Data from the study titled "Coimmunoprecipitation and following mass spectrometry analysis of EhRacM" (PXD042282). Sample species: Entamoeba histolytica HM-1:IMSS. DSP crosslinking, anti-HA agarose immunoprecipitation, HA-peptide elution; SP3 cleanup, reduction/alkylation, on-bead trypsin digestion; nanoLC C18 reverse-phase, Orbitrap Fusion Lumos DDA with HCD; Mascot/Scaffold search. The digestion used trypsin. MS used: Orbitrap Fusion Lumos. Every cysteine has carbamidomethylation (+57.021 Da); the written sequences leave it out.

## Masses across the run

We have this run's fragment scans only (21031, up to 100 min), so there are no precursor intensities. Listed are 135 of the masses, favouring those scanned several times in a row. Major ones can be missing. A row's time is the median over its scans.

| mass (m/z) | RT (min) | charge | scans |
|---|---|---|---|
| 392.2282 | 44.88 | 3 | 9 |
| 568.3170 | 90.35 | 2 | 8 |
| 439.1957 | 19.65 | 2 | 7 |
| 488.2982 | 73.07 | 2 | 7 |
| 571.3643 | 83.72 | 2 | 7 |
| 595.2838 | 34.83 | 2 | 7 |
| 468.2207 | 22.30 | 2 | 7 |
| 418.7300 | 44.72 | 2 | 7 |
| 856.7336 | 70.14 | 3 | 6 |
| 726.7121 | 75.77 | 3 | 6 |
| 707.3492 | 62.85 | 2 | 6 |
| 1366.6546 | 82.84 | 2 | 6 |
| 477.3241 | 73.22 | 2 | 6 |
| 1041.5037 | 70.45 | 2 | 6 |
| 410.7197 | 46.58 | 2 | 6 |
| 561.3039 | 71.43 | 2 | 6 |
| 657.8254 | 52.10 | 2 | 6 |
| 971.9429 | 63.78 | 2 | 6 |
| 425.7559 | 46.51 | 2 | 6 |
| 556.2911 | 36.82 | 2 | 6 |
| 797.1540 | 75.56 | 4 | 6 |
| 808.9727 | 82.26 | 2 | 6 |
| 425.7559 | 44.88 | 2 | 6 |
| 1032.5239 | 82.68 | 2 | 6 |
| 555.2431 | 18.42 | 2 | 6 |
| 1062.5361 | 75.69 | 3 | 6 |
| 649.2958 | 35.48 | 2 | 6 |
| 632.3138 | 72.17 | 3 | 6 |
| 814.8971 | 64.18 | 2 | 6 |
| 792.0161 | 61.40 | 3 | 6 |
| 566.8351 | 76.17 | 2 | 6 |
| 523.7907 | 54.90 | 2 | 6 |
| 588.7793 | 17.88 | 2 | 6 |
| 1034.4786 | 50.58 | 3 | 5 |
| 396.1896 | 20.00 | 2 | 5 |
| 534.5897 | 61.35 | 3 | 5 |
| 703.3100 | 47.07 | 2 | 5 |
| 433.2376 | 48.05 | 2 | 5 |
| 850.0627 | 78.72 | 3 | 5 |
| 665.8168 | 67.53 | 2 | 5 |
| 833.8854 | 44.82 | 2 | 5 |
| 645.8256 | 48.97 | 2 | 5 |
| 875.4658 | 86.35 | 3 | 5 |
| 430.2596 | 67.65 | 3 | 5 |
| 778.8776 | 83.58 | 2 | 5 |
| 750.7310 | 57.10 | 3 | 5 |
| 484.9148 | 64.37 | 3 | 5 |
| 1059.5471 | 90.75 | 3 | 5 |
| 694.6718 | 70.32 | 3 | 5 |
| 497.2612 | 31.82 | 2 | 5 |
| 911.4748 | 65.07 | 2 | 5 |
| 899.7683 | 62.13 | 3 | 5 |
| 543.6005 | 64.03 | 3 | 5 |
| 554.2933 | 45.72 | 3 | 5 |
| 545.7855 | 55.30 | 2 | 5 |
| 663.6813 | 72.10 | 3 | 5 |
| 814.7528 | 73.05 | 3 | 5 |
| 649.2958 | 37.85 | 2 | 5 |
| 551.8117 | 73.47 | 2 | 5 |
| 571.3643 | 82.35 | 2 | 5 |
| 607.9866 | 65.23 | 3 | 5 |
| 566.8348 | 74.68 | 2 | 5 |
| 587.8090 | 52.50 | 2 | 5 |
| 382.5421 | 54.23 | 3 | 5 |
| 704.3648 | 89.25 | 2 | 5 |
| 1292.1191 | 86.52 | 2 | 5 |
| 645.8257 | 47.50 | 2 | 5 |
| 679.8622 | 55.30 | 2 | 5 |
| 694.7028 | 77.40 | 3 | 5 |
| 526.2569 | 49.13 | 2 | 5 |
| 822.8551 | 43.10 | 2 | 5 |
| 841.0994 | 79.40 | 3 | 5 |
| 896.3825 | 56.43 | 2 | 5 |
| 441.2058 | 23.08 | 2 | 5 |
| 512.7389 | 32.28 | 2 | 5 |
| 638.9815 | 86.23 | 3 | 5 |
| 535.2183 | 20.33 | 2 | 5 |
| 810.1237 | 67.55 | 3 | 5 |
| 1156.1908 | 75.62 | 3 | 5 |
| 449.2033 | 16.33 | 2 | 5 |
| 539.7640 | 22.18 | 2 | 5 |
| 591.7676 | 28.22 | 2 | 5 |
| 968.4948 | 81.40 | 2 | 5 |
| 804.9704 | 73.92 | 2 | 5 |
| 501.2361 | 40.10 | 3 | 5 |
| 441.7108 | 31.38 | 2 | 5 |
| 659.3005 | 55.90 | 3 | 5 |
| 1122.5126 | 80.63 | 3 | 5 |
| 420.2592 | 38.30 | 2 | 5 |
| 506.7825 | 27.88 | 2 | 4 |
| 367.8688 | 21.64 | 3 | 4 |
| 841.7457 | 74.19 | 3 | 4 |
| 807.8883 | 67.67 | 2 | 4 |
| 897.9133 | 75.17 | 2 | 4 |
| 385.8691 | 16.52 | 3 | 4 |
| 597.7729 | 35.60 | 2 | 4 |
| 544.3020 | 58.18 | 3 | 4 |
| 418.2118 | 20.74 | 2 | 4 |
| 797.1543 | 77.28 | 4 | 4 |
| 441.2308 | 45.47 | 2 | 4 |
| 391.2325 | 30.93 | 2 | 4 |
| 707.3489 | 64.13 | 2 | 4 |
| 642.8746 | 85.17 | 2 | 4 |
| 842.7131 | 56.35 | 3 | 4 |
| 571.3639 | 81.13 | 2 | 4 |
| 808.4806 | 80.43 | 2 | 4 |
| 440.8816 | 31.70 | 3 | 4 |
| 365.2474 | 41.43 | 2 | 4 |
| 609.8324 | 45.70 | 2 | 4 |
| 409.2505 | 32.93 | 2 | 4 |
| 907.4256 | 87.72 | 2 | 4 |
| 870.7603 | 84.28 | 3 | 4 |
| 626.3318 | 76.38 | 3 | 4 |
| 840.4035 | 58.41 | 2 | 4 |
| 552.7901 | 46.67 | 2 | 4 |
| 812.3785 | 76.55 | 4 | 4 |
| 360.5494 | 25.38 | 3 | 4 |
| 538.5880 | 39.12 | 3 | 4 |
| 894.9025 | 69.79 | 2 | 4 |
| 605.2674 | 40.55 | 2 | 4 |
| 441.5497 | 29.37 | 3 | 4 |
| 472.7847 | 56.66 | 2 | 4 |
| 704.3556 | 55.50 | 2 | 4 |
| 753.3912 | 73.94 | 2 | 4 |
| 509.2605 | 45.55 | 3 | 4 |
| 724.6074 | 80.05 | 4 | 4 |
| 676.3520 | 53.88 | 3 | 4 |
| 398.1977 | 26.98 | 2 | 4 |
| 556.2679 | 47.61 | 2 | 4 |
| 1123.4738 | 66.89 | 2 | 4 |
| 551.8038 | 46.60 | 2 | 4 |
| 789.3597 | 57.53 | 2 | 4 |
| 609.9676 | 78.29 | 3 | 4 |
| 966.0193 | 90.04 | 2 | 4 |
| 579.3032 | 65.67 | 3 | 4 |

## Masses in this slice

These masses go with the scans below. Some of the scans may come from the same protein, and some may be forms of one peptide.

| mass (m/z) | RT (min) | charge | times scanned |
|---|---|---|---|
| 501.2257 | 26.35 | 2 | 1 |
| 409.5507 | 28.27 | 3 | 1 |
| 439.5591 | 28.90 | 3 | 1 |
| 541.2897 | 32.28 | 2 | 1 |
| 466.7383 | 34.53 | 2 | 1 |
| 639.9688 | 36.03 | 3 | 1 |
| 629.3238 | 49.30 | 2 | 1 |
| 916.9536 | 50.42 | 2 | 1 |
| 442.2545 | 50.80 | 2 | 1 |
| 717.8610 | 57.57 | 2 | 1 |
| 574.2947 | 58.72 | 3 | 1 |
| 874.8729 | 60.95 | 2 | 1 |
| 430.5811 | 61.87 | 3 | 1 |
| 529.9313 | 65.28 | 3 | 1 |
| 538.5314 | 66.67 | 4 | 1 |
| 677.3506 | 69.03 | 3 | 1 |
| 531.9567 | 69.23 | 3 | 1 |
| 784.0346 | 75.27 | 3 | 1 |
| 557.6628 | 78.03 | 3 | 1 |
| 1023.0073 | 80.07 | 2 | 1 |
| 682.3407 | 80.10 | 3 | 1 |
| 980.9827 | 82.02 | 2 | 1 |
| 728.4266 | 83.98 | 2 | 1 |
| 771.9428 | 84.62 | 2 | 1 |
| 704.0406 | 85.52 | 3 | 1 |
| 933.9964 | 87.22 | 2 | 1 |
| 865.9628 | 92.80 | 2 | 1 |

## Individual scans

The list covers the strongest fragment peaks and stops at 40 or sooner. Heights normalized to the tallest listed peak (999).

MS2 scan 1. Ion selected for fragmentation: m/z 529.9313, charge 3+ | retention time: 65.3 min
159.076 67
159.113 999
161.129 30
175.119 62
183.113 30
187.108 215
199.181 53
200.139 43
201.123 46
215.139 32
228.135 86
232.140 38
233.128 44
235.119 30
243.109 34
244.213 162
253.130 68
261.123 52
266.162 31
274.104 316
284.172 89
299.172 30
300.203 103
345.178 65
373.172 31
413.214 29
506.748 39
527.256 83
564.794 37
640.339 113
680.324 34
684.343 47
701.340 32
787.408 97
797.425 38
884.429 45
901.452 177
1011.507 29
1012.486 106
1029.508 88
Explained peaks:
284.17 → y2
413.21 → y3
527.26 → y4
640.34 → y5
787.41 → y6
901.45 → y7
1029.51 → y8
564.79 → y9^2+
701.34 → y12^2+
187.11 → b2
345.18 → b4
266.16 → y2-H2O
884.43 → y7-NH3
1011.51 → y8-H2O
1012.49 → y8-NH3
506.75 → y8-NH3^2+
159.11 → a2
159.08 → int TG
183.11 → int VT-H2O
200.14 → int VQ-CO
201.12 → int VT
228.14 → int VQ
243.11 → int QN
274.10 → int TGD
373.17 → int VTGD
Peptide call: SVTGDVQNFLNEHK, 99%
Protein: Uncharacterized protein (EHI_110950, C4M5H7)

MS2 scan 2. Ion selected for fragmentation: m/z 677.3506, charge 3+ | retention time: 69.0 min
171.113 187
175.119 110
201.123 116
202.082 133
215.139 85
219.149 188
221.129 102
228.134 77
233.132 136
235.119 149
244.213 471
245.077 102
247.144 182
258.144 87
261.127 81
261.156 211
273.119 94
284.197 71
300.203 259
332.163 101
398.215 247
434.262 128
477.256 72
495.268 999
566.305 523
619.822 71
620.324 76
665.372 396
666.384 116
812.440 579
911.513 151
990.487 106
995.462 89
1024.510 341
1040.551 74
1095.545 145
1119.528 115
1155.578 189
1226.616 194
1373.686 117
Explained peaks:
261.16 → y2
398.22 → y3
495.27 → y4
566.31 → y5
665.37 → y6
812.44 → y7
911.51 → y8
1040.55 → y9
1155.58 → y10
1226.62 → y11
1373.69 → y12
171.11 → b2
284.20 → b3
990.49 → b10
1119.53 → b11
477.26 → y4-H2O
201.12 → int IS
202.08 → int SN
219.15 → int VF-CO
235.12 → int PH
245.08 → int DE
247.14 → int VF
258.14 → int GIS
273.12 → int SNA
Peptide call: LGISNATFADEVFVAPHNK, 99%
Protein: Shwachman-Bodian-Diamond family protein (EHI_151360, C4LSH8)

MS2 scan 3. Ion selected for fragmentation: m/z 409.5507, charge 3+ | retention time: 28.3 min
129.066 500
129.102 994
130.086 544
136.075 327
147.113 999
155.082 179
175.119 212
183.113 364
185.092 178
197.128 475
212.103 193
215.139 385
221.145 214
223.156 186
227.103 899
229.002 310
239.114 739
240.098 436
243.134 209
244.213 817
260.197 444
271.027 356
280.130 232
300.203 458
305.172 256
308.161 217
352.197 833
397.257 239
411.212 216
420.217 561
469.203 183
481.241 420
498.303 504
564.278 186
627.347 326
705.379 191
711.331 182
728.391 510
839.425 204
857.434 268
Explained peaks:
147.11 → y1
260.20 → y2
397.26 → y3
498.30 → y4
627.35 → y5
728.39 → y6
857.43 → y7
129.10 → y1-H2O
130.09 → y1-NH3
305.17 → y5-H2O^2+
839.43 → y7-H2O
420.22 → y7-H2O^2+
239.11 → b2-H2O
240.10 → b2-NH3
352.20 → b3-H2O
481.24 → b4-H2O
711.33 → b6-H2O
215.14 → int IE-CO
243.13 → int IE
469.20 → int TETH
Peptide call: QQIETETHIK, 99%
Protein: Mucin-2, putative (EHI_173410, C4M6H8)

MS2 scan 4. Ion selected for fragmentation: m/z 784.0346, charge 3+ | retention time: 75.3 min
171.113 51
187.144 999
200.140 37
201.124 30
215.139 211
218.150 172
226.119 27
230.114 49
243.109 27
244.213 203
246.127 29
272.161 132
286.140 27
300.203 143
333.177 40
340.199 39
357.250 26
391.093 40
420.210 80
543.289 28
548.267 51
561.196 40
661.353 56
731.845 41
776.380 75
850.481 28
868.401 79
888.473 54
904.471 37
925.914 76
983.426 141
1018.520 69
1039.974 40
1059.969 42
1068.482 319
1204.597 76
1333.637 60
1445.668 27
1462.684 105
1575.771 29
Explained peaks:
218.15 → y2
333.18 → y3
420.21 → y4
548.27 → y5
661.35 → y6
776.38 → y7
904.47 → y8
1018.52 → y9
1204.60 → y10
1333.64 → y11
1462.68 → y12
731.85 → y12^2+
1575.77 → y13
868.40 → y14^2+
925.91 → y15^2+
983.43 → y16^2+
1039.97 → y17^2+
1068.48 → y18^2+
215.14 → b2
272.16 → b3
200.14 → y2-H2O
201.12 → y2-NH3
1445.67 → y12-NH3
1059.97 → y18-NH3^2+
187.14 → a2
171.11 → int LG
286.14 → int GLD
391.09 → int DDC
Peptide call: TLGLDDCIEEWNKDLQSDAK, 99%
Protein: Mucin-2, putative (EHI_173410, C4M6H8)

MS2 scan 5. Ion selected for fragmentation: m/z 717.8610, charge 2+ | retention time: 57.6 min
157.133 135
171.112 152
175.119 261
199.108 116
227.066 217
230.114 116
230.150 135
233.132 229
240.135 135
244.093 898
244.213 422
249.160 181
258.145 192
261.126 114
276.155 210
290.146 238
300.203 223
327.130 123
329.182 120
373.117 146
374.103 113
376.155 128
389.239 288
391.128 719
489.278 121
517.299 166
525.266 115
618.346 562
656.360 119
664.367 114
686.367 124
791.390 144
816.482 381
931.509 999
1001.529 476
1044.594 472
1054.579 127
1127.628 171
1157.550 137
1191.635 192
Explained peaks:
276.16 → y2
389.24 → y3
517.30 → y4
618.35 → y5
816.48 → y7
931.51 → y8
1044.59 → y9
1191.64 → y10
244.09 → b2
391.13 → b3
258.15 → y2-H2O
1127.63 → y10-CH4SO
227.07 → b2-NH3
327.13 → b3-CH4SO
373.12 → b3-H2O
374.10 → b3-NH3
230.11 → int TQ
233.13 → int M[Oxidation]I-CO
261.13 → int M[Oxidation]I
329.18 → int VTQ
376.16 → int M[Oxidation]ID
Peptide call: DQM[Oxidation]IDVVTQIEK, 99%
Protein: Mucin-2, putative (EHI_173410, C4M6H8)

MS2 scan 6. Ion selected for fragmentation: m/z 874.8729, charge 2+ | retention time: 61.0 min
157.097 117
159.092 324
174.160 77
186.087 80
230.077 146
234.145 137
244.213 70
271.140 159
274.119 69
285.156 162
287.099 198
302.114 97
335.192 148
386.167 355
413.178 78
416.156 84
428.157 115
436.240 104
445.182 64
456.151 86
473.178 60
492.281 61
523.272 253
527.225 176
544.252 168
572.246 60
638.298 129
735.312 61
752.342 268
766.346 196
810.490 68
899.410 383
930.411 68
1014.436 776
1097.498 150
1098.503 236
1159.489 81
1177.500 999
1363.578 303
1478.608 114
Explained peaks:
234.15 → y2
335.19 → y3
436.24 → y4
523.27 → y5
638.30 → y6
752.34 → y7
899.41 → y8
1014.44 → y9
1177.50 → y10
1363.58 → y11
1478.61 → y12
157.10 → b2
271.14 → b3
386.17 → b4
572.25 → b5
735.31 → b6
1159.49 → y10-H2O
544.25 → a5
230.08 → int ND
274.12 → int DW-CO
287.10 → int GND
302.11 → int DW
416.16 → int NDW
473.18 → int GNDW
159.09 → imm(W)
Peptide call: VGNDWYDFNDSTTSK, 99%
Protein: Ubiquitin carboxyl-terminal hydrolase (EHI_012290, C4LTM2)

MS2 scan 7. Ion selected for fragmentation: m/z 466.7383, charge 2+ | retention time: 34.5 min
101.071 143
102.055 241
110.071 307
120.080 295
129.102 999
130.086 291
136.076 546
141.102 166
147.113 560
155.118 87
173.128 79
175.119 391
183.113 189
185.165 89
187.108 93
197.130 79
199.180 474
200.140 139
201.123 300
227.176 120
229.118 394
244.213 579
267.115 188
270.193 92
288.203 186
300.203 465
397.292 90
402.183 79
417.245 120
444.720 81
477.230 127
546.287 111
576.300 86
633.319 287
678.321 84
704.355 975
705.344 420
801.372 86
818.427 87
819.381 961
Explained peaks:
175.12 → y1
288.20 → y2
417.25 → y3
546.29 → y4
633.32 → y5
704.36 → y6
819.38 → y7
229.12 → b2
270.19 → y2-H2O
801.37 → y7-H2O
201.12 → a2
102.06 → imm(E)
Peptide call: IDASEEIR, 99%
Protein: Activator 1 40 kDa subunit, putative (EHI_086540, C4M8Z1)
Probably co-isolated: LLEVSNEK [z=2] - y1 147.11, b2 227.18, y4 477.23, y5 576.30, y6 705.34, y7 818.43

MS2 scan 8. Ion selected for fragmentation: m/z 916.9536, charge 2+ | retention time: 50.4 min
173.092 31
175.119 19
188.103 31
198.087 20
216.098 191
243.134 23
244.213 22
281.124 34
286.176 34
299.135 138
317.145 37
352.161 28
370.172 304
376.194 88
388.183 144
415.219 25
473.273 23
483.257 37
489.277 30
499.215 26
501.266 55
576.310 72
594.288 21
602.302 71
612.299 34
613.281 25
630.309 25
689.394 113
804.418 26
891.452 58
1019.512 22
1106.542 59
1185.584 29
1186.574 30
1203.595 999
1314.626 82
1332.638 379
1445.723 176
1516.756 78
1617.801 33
Explained peaks:
175.12 → y1
376.19 → y4
489.28 → y5
576.31 → y6
689.39 → y7
804.42 → y8
891.45 → y9
1019.51 → y10
1106.54 → y11
1203.60 → y12
602.30 → y12^2+
1332.64 → y13
1445.72 → y14
1516.76 → y15
1617.80 → y16
216.10 → b2
317.15 → b3
388.18 → b4
501.27 → b5
630.31 → b6
1185.58 → y12-H2O
1186.57 → y12-NH3
1314.63 → y13-H2O
198.09 → b2-H2O
299.14 → b3-H2O
370.17 → b4-H2O
483.26 → b5-H2O
612.30 → b6-H2O
613.28 → b6-NH3
188.10 → a2
473.27 → a5
173.09 → int TA
243.13 → int IE
286.18 → int TAI
415.22 → int TAIE
Peptide call: NTTAIEPSQSDISIGSGR, 99%
Protein: NGG1-interacting factor 3, putative (EHI_161860, C4M6M9)

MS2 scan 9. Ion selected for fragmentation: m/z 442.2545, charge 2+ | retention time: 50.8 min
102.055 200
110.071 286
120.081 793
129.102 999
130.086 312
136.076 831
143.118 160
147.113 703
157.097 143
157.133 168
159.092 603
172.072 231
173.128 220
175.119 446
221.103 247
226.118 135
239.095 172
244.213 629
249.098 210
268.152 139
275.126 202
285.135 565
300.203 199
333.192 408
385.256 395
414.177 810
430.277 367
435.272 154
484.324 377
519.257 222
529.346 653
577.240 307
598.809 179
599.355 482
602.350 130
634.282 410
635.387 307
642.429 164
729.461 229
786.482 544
Explained peaks:
175.12 → y1
385.26 → y3
484.32 → y4
599.36 → y5
172.07 → b2
Peptide call: NGLDVPLR, 90%
Protein: NGG1-interacting factor 3, putative (EHI_161860, C4M6M9)
Probably co-isolated: FHEYIDGEWK [z=3] - y1 147.11, b2 285.14, y2 333.19, b3 414.18, y4 519.26, b4 577.24, y5 634.28

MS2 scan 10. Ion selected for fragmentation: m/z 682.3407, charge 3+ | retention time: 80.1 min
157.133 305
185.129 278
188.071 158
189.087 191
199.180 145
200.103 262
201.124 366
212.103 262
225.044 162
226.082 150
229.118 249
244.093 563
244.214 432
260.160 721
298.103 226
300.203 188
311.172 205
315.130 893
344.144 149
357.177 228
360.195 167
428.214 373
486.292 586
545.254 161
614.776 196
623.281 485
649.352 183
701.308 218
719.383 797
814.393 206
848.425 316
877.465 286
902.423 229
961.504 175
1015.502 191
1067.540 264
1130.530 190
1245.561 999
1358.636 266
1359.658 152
Explained peaks:
260.16 → y2
189.09 → b2
545.25 → b5
902.42 → b8
1015.50 → b9
1130.53 → b10
1245.56 → b11
623.28 → b11^2+
1358.64 → b12
614.78 → b11-NH3^2+
315.13 → int AQD
344.14 → int IDD
357.18 → int NEL
428.21 → int DIAQ
Peptide call: STNELKDNIDDIAQDIIQ, 90%
Protein: Mucin-2, putative (EHI_173410, C4M6H8)

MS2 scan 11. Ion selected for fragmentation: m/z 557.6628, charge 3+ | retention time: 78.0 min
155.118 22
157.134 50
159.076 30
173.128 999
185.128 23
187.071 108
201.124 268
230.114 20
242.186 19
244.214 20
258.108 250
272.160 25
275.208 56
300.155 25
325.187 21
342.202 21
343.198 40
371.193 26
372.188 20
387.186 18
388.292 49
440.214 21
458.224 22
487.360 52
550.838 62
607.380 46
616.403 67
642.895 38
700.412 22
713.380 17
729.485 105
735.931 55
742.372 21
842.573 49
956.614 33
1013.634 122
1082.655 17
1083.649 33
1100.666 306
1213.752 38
Explained peaks:
275.21 → y2
388.29 → y3
487.36 → y4
616.40 → y5
729.49 → y6
842.57 → y7
956.61 → y8
1013.63 → y9
1100.67 → y10
550.84 → y10^2+
1213.75 → y11
607.38 → y11^2+
642.90 → y12^2+
700.41 → y13^2+
735.93 → y14^2+
201.12 → b2
272.16 → b3
387.19 → b4
458.22 → b5
1082.66 → y10-H2O
1083.65 → y10-NH3
440.21 → b5-H2O
173.13 → a2
157.13 → int AL-CO
159.08 → int AD-CO
185.13 → int AL
187.07 → int AD
242.19 → int LK
258.11 → int ADA
300.16 → int DAL
342.20 → int LEV
371.19 → int ADAL
372.19 → int LSGN
Peptide call: TVADALSGNLLEVLKK, 99%
Protein: Uncharacterized protein (EHI_055690, C4M7B1)

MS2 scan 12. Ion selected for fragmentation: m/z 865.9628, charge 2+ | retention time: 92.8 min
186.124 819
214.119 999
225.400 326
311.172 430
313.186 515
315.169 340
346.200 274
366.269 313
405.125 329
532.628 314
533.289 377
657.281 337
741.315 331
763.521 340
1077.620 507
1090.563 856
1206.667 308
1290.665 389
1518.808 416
Explained peaks:
533.29 → y5
1090.56 → y10
1290.67 → y12
214.12 → b2
313.19 → b3
315.17 → y3-H2O
186.12 → a2
Peptide call: NVVQTVIDTLDSLEGK, 90%
Protein: Mucin-2, putative (EHI_173410, C4M6H8)

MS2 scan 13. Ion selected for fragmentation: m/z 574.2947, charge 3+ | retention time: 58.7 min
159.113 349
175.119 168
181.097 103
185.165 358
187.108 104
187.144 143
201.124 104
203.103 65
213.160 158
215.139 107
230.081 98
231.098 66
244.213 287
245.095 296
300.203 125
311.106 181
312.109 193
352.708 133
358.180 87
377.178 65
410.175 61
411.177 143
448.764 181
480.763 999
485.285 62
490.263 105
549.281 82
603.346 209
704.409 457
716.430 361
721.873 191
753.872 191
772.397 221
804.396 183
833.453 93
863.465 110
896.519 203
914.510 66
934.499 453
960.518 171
Explained peaks:
175.12 → y1
549.28 → y4
753.87 → y12^2+
804.40 → y13^2+
215.14 → b2
914.51 → b8
485.29 → y4-CH4SO
721.87 → y12-CH4SO^2+
772.40 → y13-CH4SO^2+
187.14 → a2
Peptide call: LTFRPLGEEELM[Oxidation]NR, 90%
Protein: Activator 1 40 kDa subunit, putative (EHI_086540, C4M8Z1)
Probably co-isolated: SVPM[Oxidation]ILISDR [z=2] - b2 187.11, y3 377.18, y4 490.26, y5 603.35, y6 716.43, y7 863.47, y8 960.52

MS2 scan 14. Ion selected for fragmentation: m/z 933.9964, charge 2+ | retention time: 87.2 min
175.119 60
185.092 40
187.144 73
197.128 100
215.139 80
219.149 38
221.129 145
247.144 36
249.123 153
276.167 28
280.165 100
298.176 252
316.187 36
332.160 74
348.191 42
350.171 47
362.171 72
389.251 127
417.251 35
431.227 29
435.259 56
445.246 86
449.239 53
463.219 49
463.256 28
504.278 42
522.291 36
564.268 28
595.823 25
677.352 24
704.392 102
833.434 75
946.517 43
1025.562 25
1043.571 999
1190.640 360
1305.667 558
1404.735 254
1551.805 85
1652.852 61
Explained peaks:
175.12 → y1
276.17 → y2
389.25 → y3
504.28 → y4
704.39 → y6
833.43 → y7
946.52 → y8
1043.57 → y9
522.29 → y9^2+
1190.64 → y10
595.82 → y10^2+
1305.67 → y11
1404.74 → y12
1551.81 → y13
1652.85 → y14
215.14 → b2
316.19 → b3
463.26 → b4
677.35 → b6
1025.56 → y9-H2O
197.13 → b2-H2O
298.18 → b3-H2O
445.25 → b4-H2O
187.14 → a2
435.26 → a4
219.15 → int FV-CO
221.13 → int TF-CO
247.14 → int FV
249.12 → int TF
332.16 → int TTF-H2O
348.19 → int TFV
350.17 → int TTF
362.17 → int FVD
449.24 → int TTFV
463.22 → int TFVD
Peptide call: ITTFVDFPIESLDLTR, 99%
Protein: Ubiquitin carboxyl-terminal hydrolase (EHI_012290, C4LTM2)

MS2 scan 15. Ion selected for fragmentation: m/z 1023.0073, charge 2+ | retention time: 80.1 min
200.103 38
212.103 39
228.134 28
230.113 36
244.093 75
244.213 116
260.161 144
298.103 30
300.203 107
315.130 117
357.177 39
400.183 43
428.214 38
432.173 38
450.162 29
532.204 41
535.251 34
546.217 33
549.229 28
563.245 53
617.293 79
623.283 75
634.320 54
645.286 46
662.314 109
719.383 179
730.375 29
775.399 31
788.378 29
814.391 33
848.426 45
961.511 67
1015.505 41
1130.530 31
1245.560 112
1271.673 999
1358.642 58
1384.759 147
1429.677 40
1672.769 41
Same neutral mass as scan 10, in a different charge state and at about the same time. Shared peaks include that scan's b9, b10, b11, b11^2+, b12 and y2.
Explained peaks:
260.16 → y2
432.17 → b4
788.38 → b7
1015.51 → b9
1130.53 → b10
1245.56 → b11
623.28 → b11^2+
1358.64 → b12
1429.68 → b13
1672.77 → b15
Peptide call: STNELKDNIDDIAQDIIQ, 99%
Protein: Mucin-2, putative (EHI_173410, C4M6H8)

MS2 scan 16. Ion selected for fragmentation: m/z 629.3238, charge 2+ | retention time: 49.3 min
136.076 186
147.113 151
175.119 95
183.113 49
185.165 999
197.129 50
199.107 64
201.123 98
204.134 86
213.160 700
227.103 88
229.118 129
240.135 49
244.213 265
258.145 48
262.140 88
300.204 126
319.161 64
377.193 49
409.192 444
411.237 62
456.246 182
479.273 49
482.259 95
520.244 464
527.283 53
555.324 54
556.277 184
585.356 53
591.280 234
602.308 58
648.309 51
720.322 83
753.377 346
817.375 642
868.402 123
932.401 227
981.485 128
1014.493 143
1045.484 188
Explained peaks:
147.11 → y1
520.24 → y4
591.28 → y5
720.32 → y6
817.38 → y7
409.19 → y7^2+
932.40 → y8
1045.48 → y9
213.16 → b2
258.15 → y2-H2O
456.25 → y4-CH4SO
527.28 → y5-CH4SO
753.38 → y7-CH4SO
377.19 → y7-CH4SO^2+
868.40 → y8-CH4SO
981.49 → y9-CH4SO
185.17 → a2
199.11 → int PE-CO
201.12 → int ID-CO
227.10 → int PE
229.12 → int ID
Peptide call: LVIDPEAPM[Oxidation]EK, 99%
Protein: Shwachman-Bodian-Diamond family protein (EHI_151360, C4LSH8)

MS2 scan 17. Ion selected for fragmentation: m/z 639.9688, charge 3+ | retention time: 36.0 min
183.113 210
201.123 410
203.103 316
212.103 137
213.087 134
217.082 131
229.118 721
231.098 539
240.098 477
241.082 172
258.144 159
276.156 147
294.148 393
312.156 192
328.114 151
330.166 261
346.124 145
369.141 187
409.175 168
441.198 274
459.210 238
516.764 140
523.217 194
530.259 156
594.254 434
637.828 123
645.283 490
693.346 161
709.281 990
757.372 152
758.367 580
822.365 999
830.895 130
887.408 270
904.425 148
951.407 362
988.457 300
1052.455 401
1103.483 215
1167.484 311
Explained peaks:
276.16 → y2
203.10 → y3^2+
904.43 → y7
516.76 → y8^2+
637.83 → y10^2+
830.90 → y13^2+
258.14 → y2-H2O
757.37 → y6-H2O
693.35 → y11-NH3^2+
240.10 → b2-H2O
241.08 → b2-NH3
369.14 → b3-H2O
Peptide call: EQEEQLEKEQEIEEK, 90%
Protein: Ubiquitin carboxyl-terminal hydrolase (EHI_012290, C4LTM2)
Probably co-isolated: LDTELDANDM[Oxidation]K [z=2] - b2 229.12, y2 294.15, b3 330.17, y3 409.18, b4 459.21, y4 523.22, y5 594.25, y6 709.28, y7 822.37, y8 951.41, y9 1052.46, y10 1167.48

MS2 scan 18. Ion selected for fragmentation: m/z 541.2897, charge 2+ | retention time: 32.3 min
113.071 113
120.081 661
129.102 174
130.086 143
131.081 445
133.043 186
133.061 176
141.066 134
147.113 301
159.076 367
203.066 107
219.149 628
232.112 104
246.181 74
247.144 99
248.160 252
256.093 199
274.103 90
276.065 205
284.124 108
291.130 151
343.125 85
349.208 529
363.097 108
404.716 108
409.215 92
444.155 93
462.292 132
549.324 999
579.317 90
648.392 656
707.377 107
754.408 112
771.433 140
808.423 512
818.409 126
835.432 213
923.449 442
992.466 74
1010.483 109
Explained peaks:
147.11 → y1
246.18 → y2
579.32 → y5
707.38 → y6
835.43 → y7
247.14 → b2
129.10 → y1-H2O
130.09 → y1-NH3
771.43 → y7-CH4SO
818.41 → y7-NH3
409.22 → y7-H2O^2+
219.15 → a2
120.08 → imm(F)
Peptide call: FVQQM[Oxidation]SVVK, 99%
Protein: Mucin-2, putative (EHI_173410, C4M6H8)
Probably co-isolated: ASDCVSITTK [z=2] - b2 159.08, y2 248.16, b3 274.10, y3 349.21, y4 462.29, y5 549.32, y6 648.39, y7 808.42, y8 923.45, y9 1010.48

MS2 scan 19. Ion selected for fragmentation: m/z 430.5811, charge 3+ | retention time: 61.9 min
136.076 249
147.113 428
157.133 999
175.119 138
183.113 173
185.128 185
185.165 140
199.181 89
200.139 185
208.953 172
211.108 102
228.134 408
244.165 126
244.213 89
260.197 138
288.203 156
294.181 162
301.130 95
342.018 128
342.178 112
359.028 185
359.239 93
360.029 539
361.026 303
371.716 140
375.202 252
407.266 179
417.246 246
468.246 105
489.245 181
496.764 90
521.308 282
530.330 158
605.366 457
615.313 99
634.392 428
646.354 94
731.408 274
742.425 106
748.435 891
Explained peaks:
147.11 → y1
294.18 → y2
407.27 → y3
605.37 → y5
742.43 → y6
371.72 → y6^2+
496.76 → y8^2+
185.13 → b2
157.13 → a2
136.08 → imm(Y)
Peptide call: AILSYHPTLFK, 99%
Protein: NGG1-interacting factor 3, putative (EHI_161860, C4M6M9)

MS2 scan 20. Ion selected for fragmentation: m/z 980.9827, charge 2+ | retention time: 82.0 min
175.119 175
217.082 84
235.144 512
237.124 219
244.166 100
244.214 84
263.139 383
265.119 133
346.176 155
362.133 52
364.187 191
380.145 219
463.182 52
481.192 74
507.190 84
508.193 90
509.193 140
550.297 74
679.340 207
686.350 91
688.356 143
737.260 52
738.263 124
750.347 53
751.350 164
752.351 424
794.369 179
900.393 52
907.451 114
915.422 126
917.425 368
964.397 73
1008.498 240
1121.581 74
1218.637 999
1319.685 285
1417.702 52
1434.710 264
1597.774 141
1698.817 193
Explained peaks:
175.12 → y1
550.30 → y4
679.34 → y5
794.37 → y6
907.45 → y7
1008.50 → y8
1121.58 → y9
1218.64 → y10
1319.69 → y11
1434.71 → y12
1597.77 → y13
1698.82 → y14
263.14 → b2
364.19 → b3
346.18 → b3-H2O
235.14 → a2
217.08 → int DT
237.12 → int TY-CO
265.12 → int TY
362.13 → int TYD-H2O
380.15 → int TYD
481.19 → int TYDT
Peptide call: YVTYDTPITIDEFIDR, 99%
Protein: NGG1-interacting factor 3, putative (EHI_161860, C4M6M9)

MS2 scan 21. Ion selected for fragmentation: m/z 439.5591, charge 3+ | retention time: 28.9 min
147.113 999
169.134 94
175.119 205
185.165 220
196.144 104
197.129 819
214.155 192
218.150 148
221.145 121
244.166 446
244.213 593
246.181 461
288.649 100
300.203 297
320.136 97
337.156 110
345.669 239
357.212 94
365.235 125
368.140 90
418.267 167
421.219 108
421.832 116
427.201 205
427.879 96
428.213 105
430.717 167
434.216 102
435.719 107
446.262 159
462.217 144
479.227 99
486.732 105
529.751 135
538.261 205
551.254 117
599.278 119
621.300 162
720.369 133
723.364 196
Explained peaks:
147.11 → y1
246.18 → y2
446.26 → y4
723.36 → y6
430.72 → y7^2+
538.26 → y9^2+
357.21 → y3-H2O
479.23 → y8-NH3^2+
529.75 → y9-NH3^2+
288.65 → b5-H2O^2+
345.67 → b6-H2O^2+
427.20 → b7-H2O^2+
214.16 → a2
Peptide call: QITNHNYAEVK, 99%
Protein: Mucin-2, putative (EHI_173410, C4M6H8)

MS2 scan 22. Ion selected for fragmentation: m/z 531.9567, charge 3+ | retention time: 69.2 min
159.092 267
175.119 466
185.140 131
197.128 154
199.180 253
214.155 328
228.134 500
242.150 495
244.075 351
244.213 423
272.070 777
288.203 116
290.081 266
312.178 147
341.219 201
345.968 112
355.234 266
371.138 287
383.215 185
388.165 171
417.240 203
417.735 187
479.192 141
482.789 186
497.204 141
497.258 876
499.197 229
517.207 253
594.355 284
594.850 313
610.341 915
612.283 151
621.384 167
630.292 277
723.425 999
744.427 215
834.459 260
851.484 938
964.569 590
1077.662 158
Explained peaks:
175.12 → y1
312.18 → y2
383.22 → y3
497.26 → y4
610.34 → y5
723.43 → y6
851.48 → y7
964.57 → y8
482.79 → y8^2+
1077.66 → y9
290.08 → b2
517.21 → b4
630.29 → b5
834.46 → y7-NH3
417.74 → y7-NH3^2+
594.85 → y10-NH3^2+
272.07 → b2-H2O
371.14 → b3-H2O
499.20 → b4-H2O
612.28 → b5-H2O
214.16 → int QI-CO
228.13 → int VQ
242.15 → int QI
341.22 → int VQI
355.23 → int QII
388.17 → int CVQ
Peptide call: ECVQIIQLLNAHR, 99%
Protein: Mucin-2, putative (EHI_173410, C4M6H8)

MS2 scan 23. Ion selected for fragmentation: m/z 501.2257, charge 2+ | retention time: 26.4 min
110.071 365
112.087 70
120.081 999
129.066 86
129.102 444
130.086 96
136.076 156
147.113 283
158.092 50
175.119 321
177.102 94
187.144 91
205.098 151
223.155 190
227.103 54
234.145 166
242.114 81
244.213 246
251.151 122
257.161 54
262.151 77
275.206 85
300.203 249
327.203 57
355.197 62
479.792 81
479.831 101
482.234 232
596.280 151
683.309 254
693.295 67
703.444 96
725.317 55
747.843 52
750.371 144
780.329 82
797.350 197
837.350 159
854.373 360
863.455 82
Explained peaks:
175.12 → y1
262.15 → y2
482.23 → y4
596.28 → y5
683.31 → y6
797.35 → y7
854.37 → y8
205.10 → b2
158.09 → y1-NH3
780.33 → y7-NH3
837.35 → y8-NH3
177.10 → a2
112.09 → imm(R-NH3)
120.08 → imm(F)
136.08 → imm(Y)
Peptide call: FGNSNGYSR, 99%
Protein: Ubiquitin carboxyl-terminal hydrolase (EHI_012290, C4LTM2)

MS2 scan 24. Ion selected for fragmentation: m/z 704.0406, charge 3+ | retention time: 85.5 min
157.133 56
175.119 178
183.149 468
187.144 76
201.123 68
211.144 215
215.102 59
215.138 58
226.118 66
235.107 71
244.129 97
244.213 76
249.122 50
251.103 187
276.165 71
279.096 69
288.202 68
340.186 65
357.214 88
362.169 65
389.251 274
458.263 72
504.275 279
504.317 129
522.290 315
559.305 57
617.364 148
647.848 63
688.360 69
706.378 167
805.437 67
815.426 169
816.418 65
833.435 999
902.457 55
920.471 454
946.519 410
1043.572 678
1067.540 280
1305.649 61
Compared with scan 14, this peptide measures about 243.12 Da heavier. The peaks in common include that scan's y2, y3, y4, y7, y8, y9, y9^2+ and y11. Moved by the same mass: that scan's b2 to 458.26 (b4 here), b3 to 559.31 (b5 here), b4 to 706.38 (b6 here), b6 to 920.47 (b8 here).
Explained peaks:
175.12 → y1
276.17 → y2
389.25 → y3
504.28 → y4
617.36 → y5
833.44 → y7
946.52 → y8
1043.57 → y9
522.29 → y9^2+
1305.65 → y11
244.13 → b2
357.21 → b3
458.26 → b4
559.31 → b5
706.38 → b6
805.44 → b7
920.47 → b8
1067.54 → b9
815.43 → y7-H2O
816.42 → y7-NH3
226.12 → b2-H2O
340.19 → b3-NH3
688.36 → b6-H2O
902.46 → b8-H2O
183.15 → int PI-CO
187.14 → int IT-CO
201.12 → int SL
211.14 → int PI
215.10 → int VD
215.14 → int IT
249.12 → int TF
362.17 → int FVD
Peptide call: DKITTFVDFPIESLDLTR, 99%
Protein: Ubiquitin carboxyl-terminal hydrolase (EHI_012290, C4LTM2)

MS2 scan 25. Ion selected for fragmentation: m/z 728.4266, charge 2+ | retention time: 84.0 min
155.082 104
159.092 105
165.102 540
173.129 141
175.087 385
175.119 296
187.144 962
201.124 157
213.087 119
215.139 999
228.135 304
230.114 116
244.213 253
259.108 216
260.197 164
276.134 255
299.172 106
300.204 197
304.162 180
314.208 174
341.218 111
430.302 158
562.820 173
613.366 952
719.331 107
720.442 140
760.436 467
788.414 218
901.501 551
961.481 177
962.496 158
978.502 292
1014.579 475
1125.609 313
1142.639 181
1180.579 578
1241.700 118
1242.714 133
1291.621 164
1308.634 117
Explained peaks:
260.20 → y2
430.30 → y4
788.41 → y7
901.50 → y8
1014.58 → y9
1142.64 → y10
1241.70 → y11
215.14 → b2
314.21 → b3
1125.61 → y10-NH3
562.82 → y10-H2O^2+
187.14 → a2
341.22 → int LVQ
1242.71 → y11 13C
Peptide call: TLVQLLENDGIIK, 99%
Protein: 3'-5' exonuclease domain-containing protein (EHI_148670, C4LT37)

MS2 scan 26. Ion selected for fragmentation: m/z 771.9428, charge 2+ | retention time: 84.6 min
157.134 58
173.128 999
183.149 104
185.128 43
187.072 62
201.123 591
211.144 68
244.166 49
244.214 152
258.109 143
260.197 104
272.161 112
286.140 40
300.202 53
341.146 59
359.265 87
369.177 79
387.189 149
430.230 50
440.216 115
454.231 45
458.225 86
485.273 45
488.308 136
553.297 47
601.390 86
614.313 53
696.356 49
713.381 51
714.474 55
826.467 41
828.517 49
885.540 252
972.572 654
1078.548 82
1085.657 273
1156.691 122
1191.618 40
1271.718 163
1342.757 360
Against scan 11, the neutral mass is about 128.10 Da lighter. Recurring here: that scan's b2, b3, b4 and b5. Shifted by that mass: scan 11's y3 to 260.20 (y2 here), y4 to 359.27 (y3 here), y5 to 488.31 (y4 here), y6 to 601.39 (y5 here), y7 to 714.47 (y6 here).
Explained peaks:
260.20 → y2
359.27 → y3
488.31 → y4
601.39 → y5
714.47 → y6
828.52 → y7
885.54 → y8
972.57 → y9
1085.66 → y10
1156.69 → y11
1271.72 → y12
1342.76 → y13
201.12 → b2
272.16 → b3
387.19 → b4
458.23 → b5
369.18 → b4-H2O
440.22 → b5-H2O
553.30 → b6-H2O
173.13 → a2
244.17 → a3
430.23 → a5
157.13 → int AL-CO
185.13 → int AL
187.07 → int AD
258.11 → int ADA
286.14 → int VAD
Peptide call: TVADALSGNLLEVLK, 99%
Protein: Uncharacterized protein (EHI_055690, C4M7B1)

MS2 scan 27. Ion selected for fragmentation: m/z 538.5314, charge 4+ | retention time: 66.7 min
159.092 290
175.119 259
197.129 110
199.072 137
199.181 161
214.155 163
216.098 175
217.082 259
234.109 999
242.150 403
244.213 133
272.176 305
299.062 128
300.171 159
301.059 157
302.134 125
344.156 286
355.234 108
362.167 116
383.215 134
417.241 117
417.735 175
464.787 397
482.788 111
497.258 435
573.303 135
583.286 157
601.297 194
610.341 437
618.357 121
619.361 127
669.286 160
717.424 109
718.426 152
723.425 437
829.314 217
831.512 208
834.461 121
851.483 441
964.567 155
Relative to scan 22, this peptide measures about 557.25 Da heavier. Shared peaks include scan 22's y1, y3, y4, y5, y6, y7, y8 and y8^2+.
Explained peaks:
175.12 → y1
383.22 → y3
497.26 → y4
610.34 → y5
723.43 → y6
851.48 → y7
964.57 → y8
482.79 → y8^2+
834.46 → y7-NH3
417.74 → y7-NH3^2+
669.29 → b6-H2O
829.31 → b7-H2O
355.23 → int QII
Peptide call: EGENKECVQIIQLLNAHR, 90%
Protein: Mucin-2, putative (EHI_173410, C4M6H8)

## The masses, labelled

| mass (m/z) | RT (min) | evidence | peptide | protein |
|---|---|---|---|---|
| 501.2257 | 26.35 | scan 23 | FGNSNGYSR | Ubiquitin carboxyl-terminal hydrolase (C4LTM2) |
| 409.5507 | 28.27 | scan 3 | QQIETETHIK | Mucin-2, putative (C4M6H8) |
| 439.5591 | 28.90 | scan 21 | QITNHNYAEVK | Mucin-2, putative (C4M6H8) |
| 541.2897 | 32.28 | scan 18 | FVQQM[Oxidation]SVVK | Mucin-2, putative (C4M6H8) |
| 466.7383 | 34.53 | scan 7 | IDASEEIR | Activator 1 40 kDa subunit, putative (C4M8Z1) |
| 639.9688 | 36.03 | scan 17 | EQEEQLEKEQEIEEK | Ubiquitin carboxyl-terminal hydrolase (C4LTM2) |
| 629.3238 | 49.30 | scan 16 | LVIDPEAPM[Oxidation]EK | Shwachman-Bodian-Diamond family protein (C4LSH8) |
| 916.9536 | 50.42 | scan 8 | NTTAIEPSQSDISIGSGR | NGG1-interacting factor 3, putative (C4M6M9) |
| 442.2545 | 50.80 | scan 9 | NGLDVPLR | NGG1-interacting factor 3, putative (C4M6M9) |
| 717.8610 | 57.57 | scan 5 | DQM[Oxidation]IDVVTQIEK | Mucin-2, putative (C4M6H8) |
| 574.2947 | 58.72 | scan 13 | LTFRPLGEEELM[Oxidation]NR | Activator 1 40 kDa subunit, putative (C4M8Z1) |
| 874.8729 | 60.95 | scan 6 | VGNDWYDFNDSTTSK | Ubiquitin carboxyl-terminal hydrolase (C4LTM2) |
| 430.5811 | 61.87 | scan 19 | AILSYHPTLFK | NGG1-interacting factor 3, putative (C4M6M9) |
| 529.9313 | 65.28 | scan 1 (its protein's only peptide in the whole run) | SVTGDVQNFLNEHK | Uncharacterized protein (C4M5H7) (rests on one peptide) |
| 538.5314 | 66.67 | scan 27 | EGENKECVQIIQLLNAHR | Mucin-2, putative (C4M6H8) |
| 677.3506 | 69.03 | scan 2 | LGISNATFADEVFVAPHNK | Shwachman-Bodian-Diamond family protein (C4LSH8) |
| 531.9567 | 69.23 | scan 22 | ECVQIIQLLNAHR | Mucin-2, putative (C4M6H8) |
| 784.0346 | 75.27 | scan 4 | TLGLDDCIEEWNKDLQSDAK | Mucin-2, putative (C4M6H8) |
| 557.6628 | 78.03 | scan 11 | TVADALSGNLLEVLKK | Uncharacterized protein (C4M7B1) |
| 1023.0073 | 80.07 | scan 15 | STNELKDNIDDIAQDIIQ | Mucin-2, putative (C4M6H8) |
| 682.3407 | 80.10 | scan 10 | STNELKDNIDDIAQDIIQ | Mucin-2, putative (C4M6H8) |
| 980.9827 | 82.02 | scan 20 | YVTYDTPITIDEFIDR | NGG1-interacting factor 3, putative (C4M6M9) |
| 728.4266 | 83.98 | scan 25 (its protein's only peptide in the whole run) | TLVQLLENDGIIK | 3'-5' exonuclease domain-containing protein (C4LT37) (rests on one peptide) |
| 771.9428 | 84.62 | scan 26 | TVADALSGNLLEVLK | Uncharacterized protein (C4M7B1) |
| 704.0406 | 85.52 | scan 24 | DKITTFVDFPIESLDLTR | Ubiquitin carboxyl-terminal hydrolase (C4LTM2) |
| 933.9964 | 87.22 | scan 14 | ITTFVDFPIESLDLTR | Ubiquitin carboxyl-terminal hydrolase (C4LTM2) |
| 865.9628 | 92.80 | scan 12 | NVVQTVIDTLDSLEGK | Mucin-2, putative (C4M6H8) |

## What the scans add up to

- Scans 2 and 16: 2 peptides of Shwachman-Bodian-Diamond family protein (EHI_151360, C4LSH8). These scans cover residues 35-53 and 133-143 of its 246 residues.
- Scans 3, 4, 5, 10, 12, 15, 18, 21, 22 and 27: 9 peptides of Mucin-2, putative (EHI_173410, C4M6H8). These scans cover residues 382-401, 430-460, 475-490, 497-525 and 534-551 of its 551 residues.
- Scans 6, 14, 17, 23 and 24: 5 peptides of Ubiquitin carboxyl-terminal hydrolase (EHI_012290, C4LTM2). These scans cover residues 636-650, 746-772 and 808-822 of its 880 residues.
- Scans 7 and 13: 2 peptides of Activator 1 40 kDa subunit, putative (EHI_086540, C4M8Z1). These scans cover residues 159-172 and 277-284 of its 315 residues.
- Scans 8, 9, 19 and 20: 4 peptides of NGG1-interacting factor 3, putative (EHI_161860, C4M6M9). These scans cover residues 59-69, 129-162 and 165-172 of its 267 residues.
- Scans 11 and 26: 2 peptides of Uncharacterized protein (EHI_055690, C4M7B1). These scans cover residues 282-297 of its 438 residues.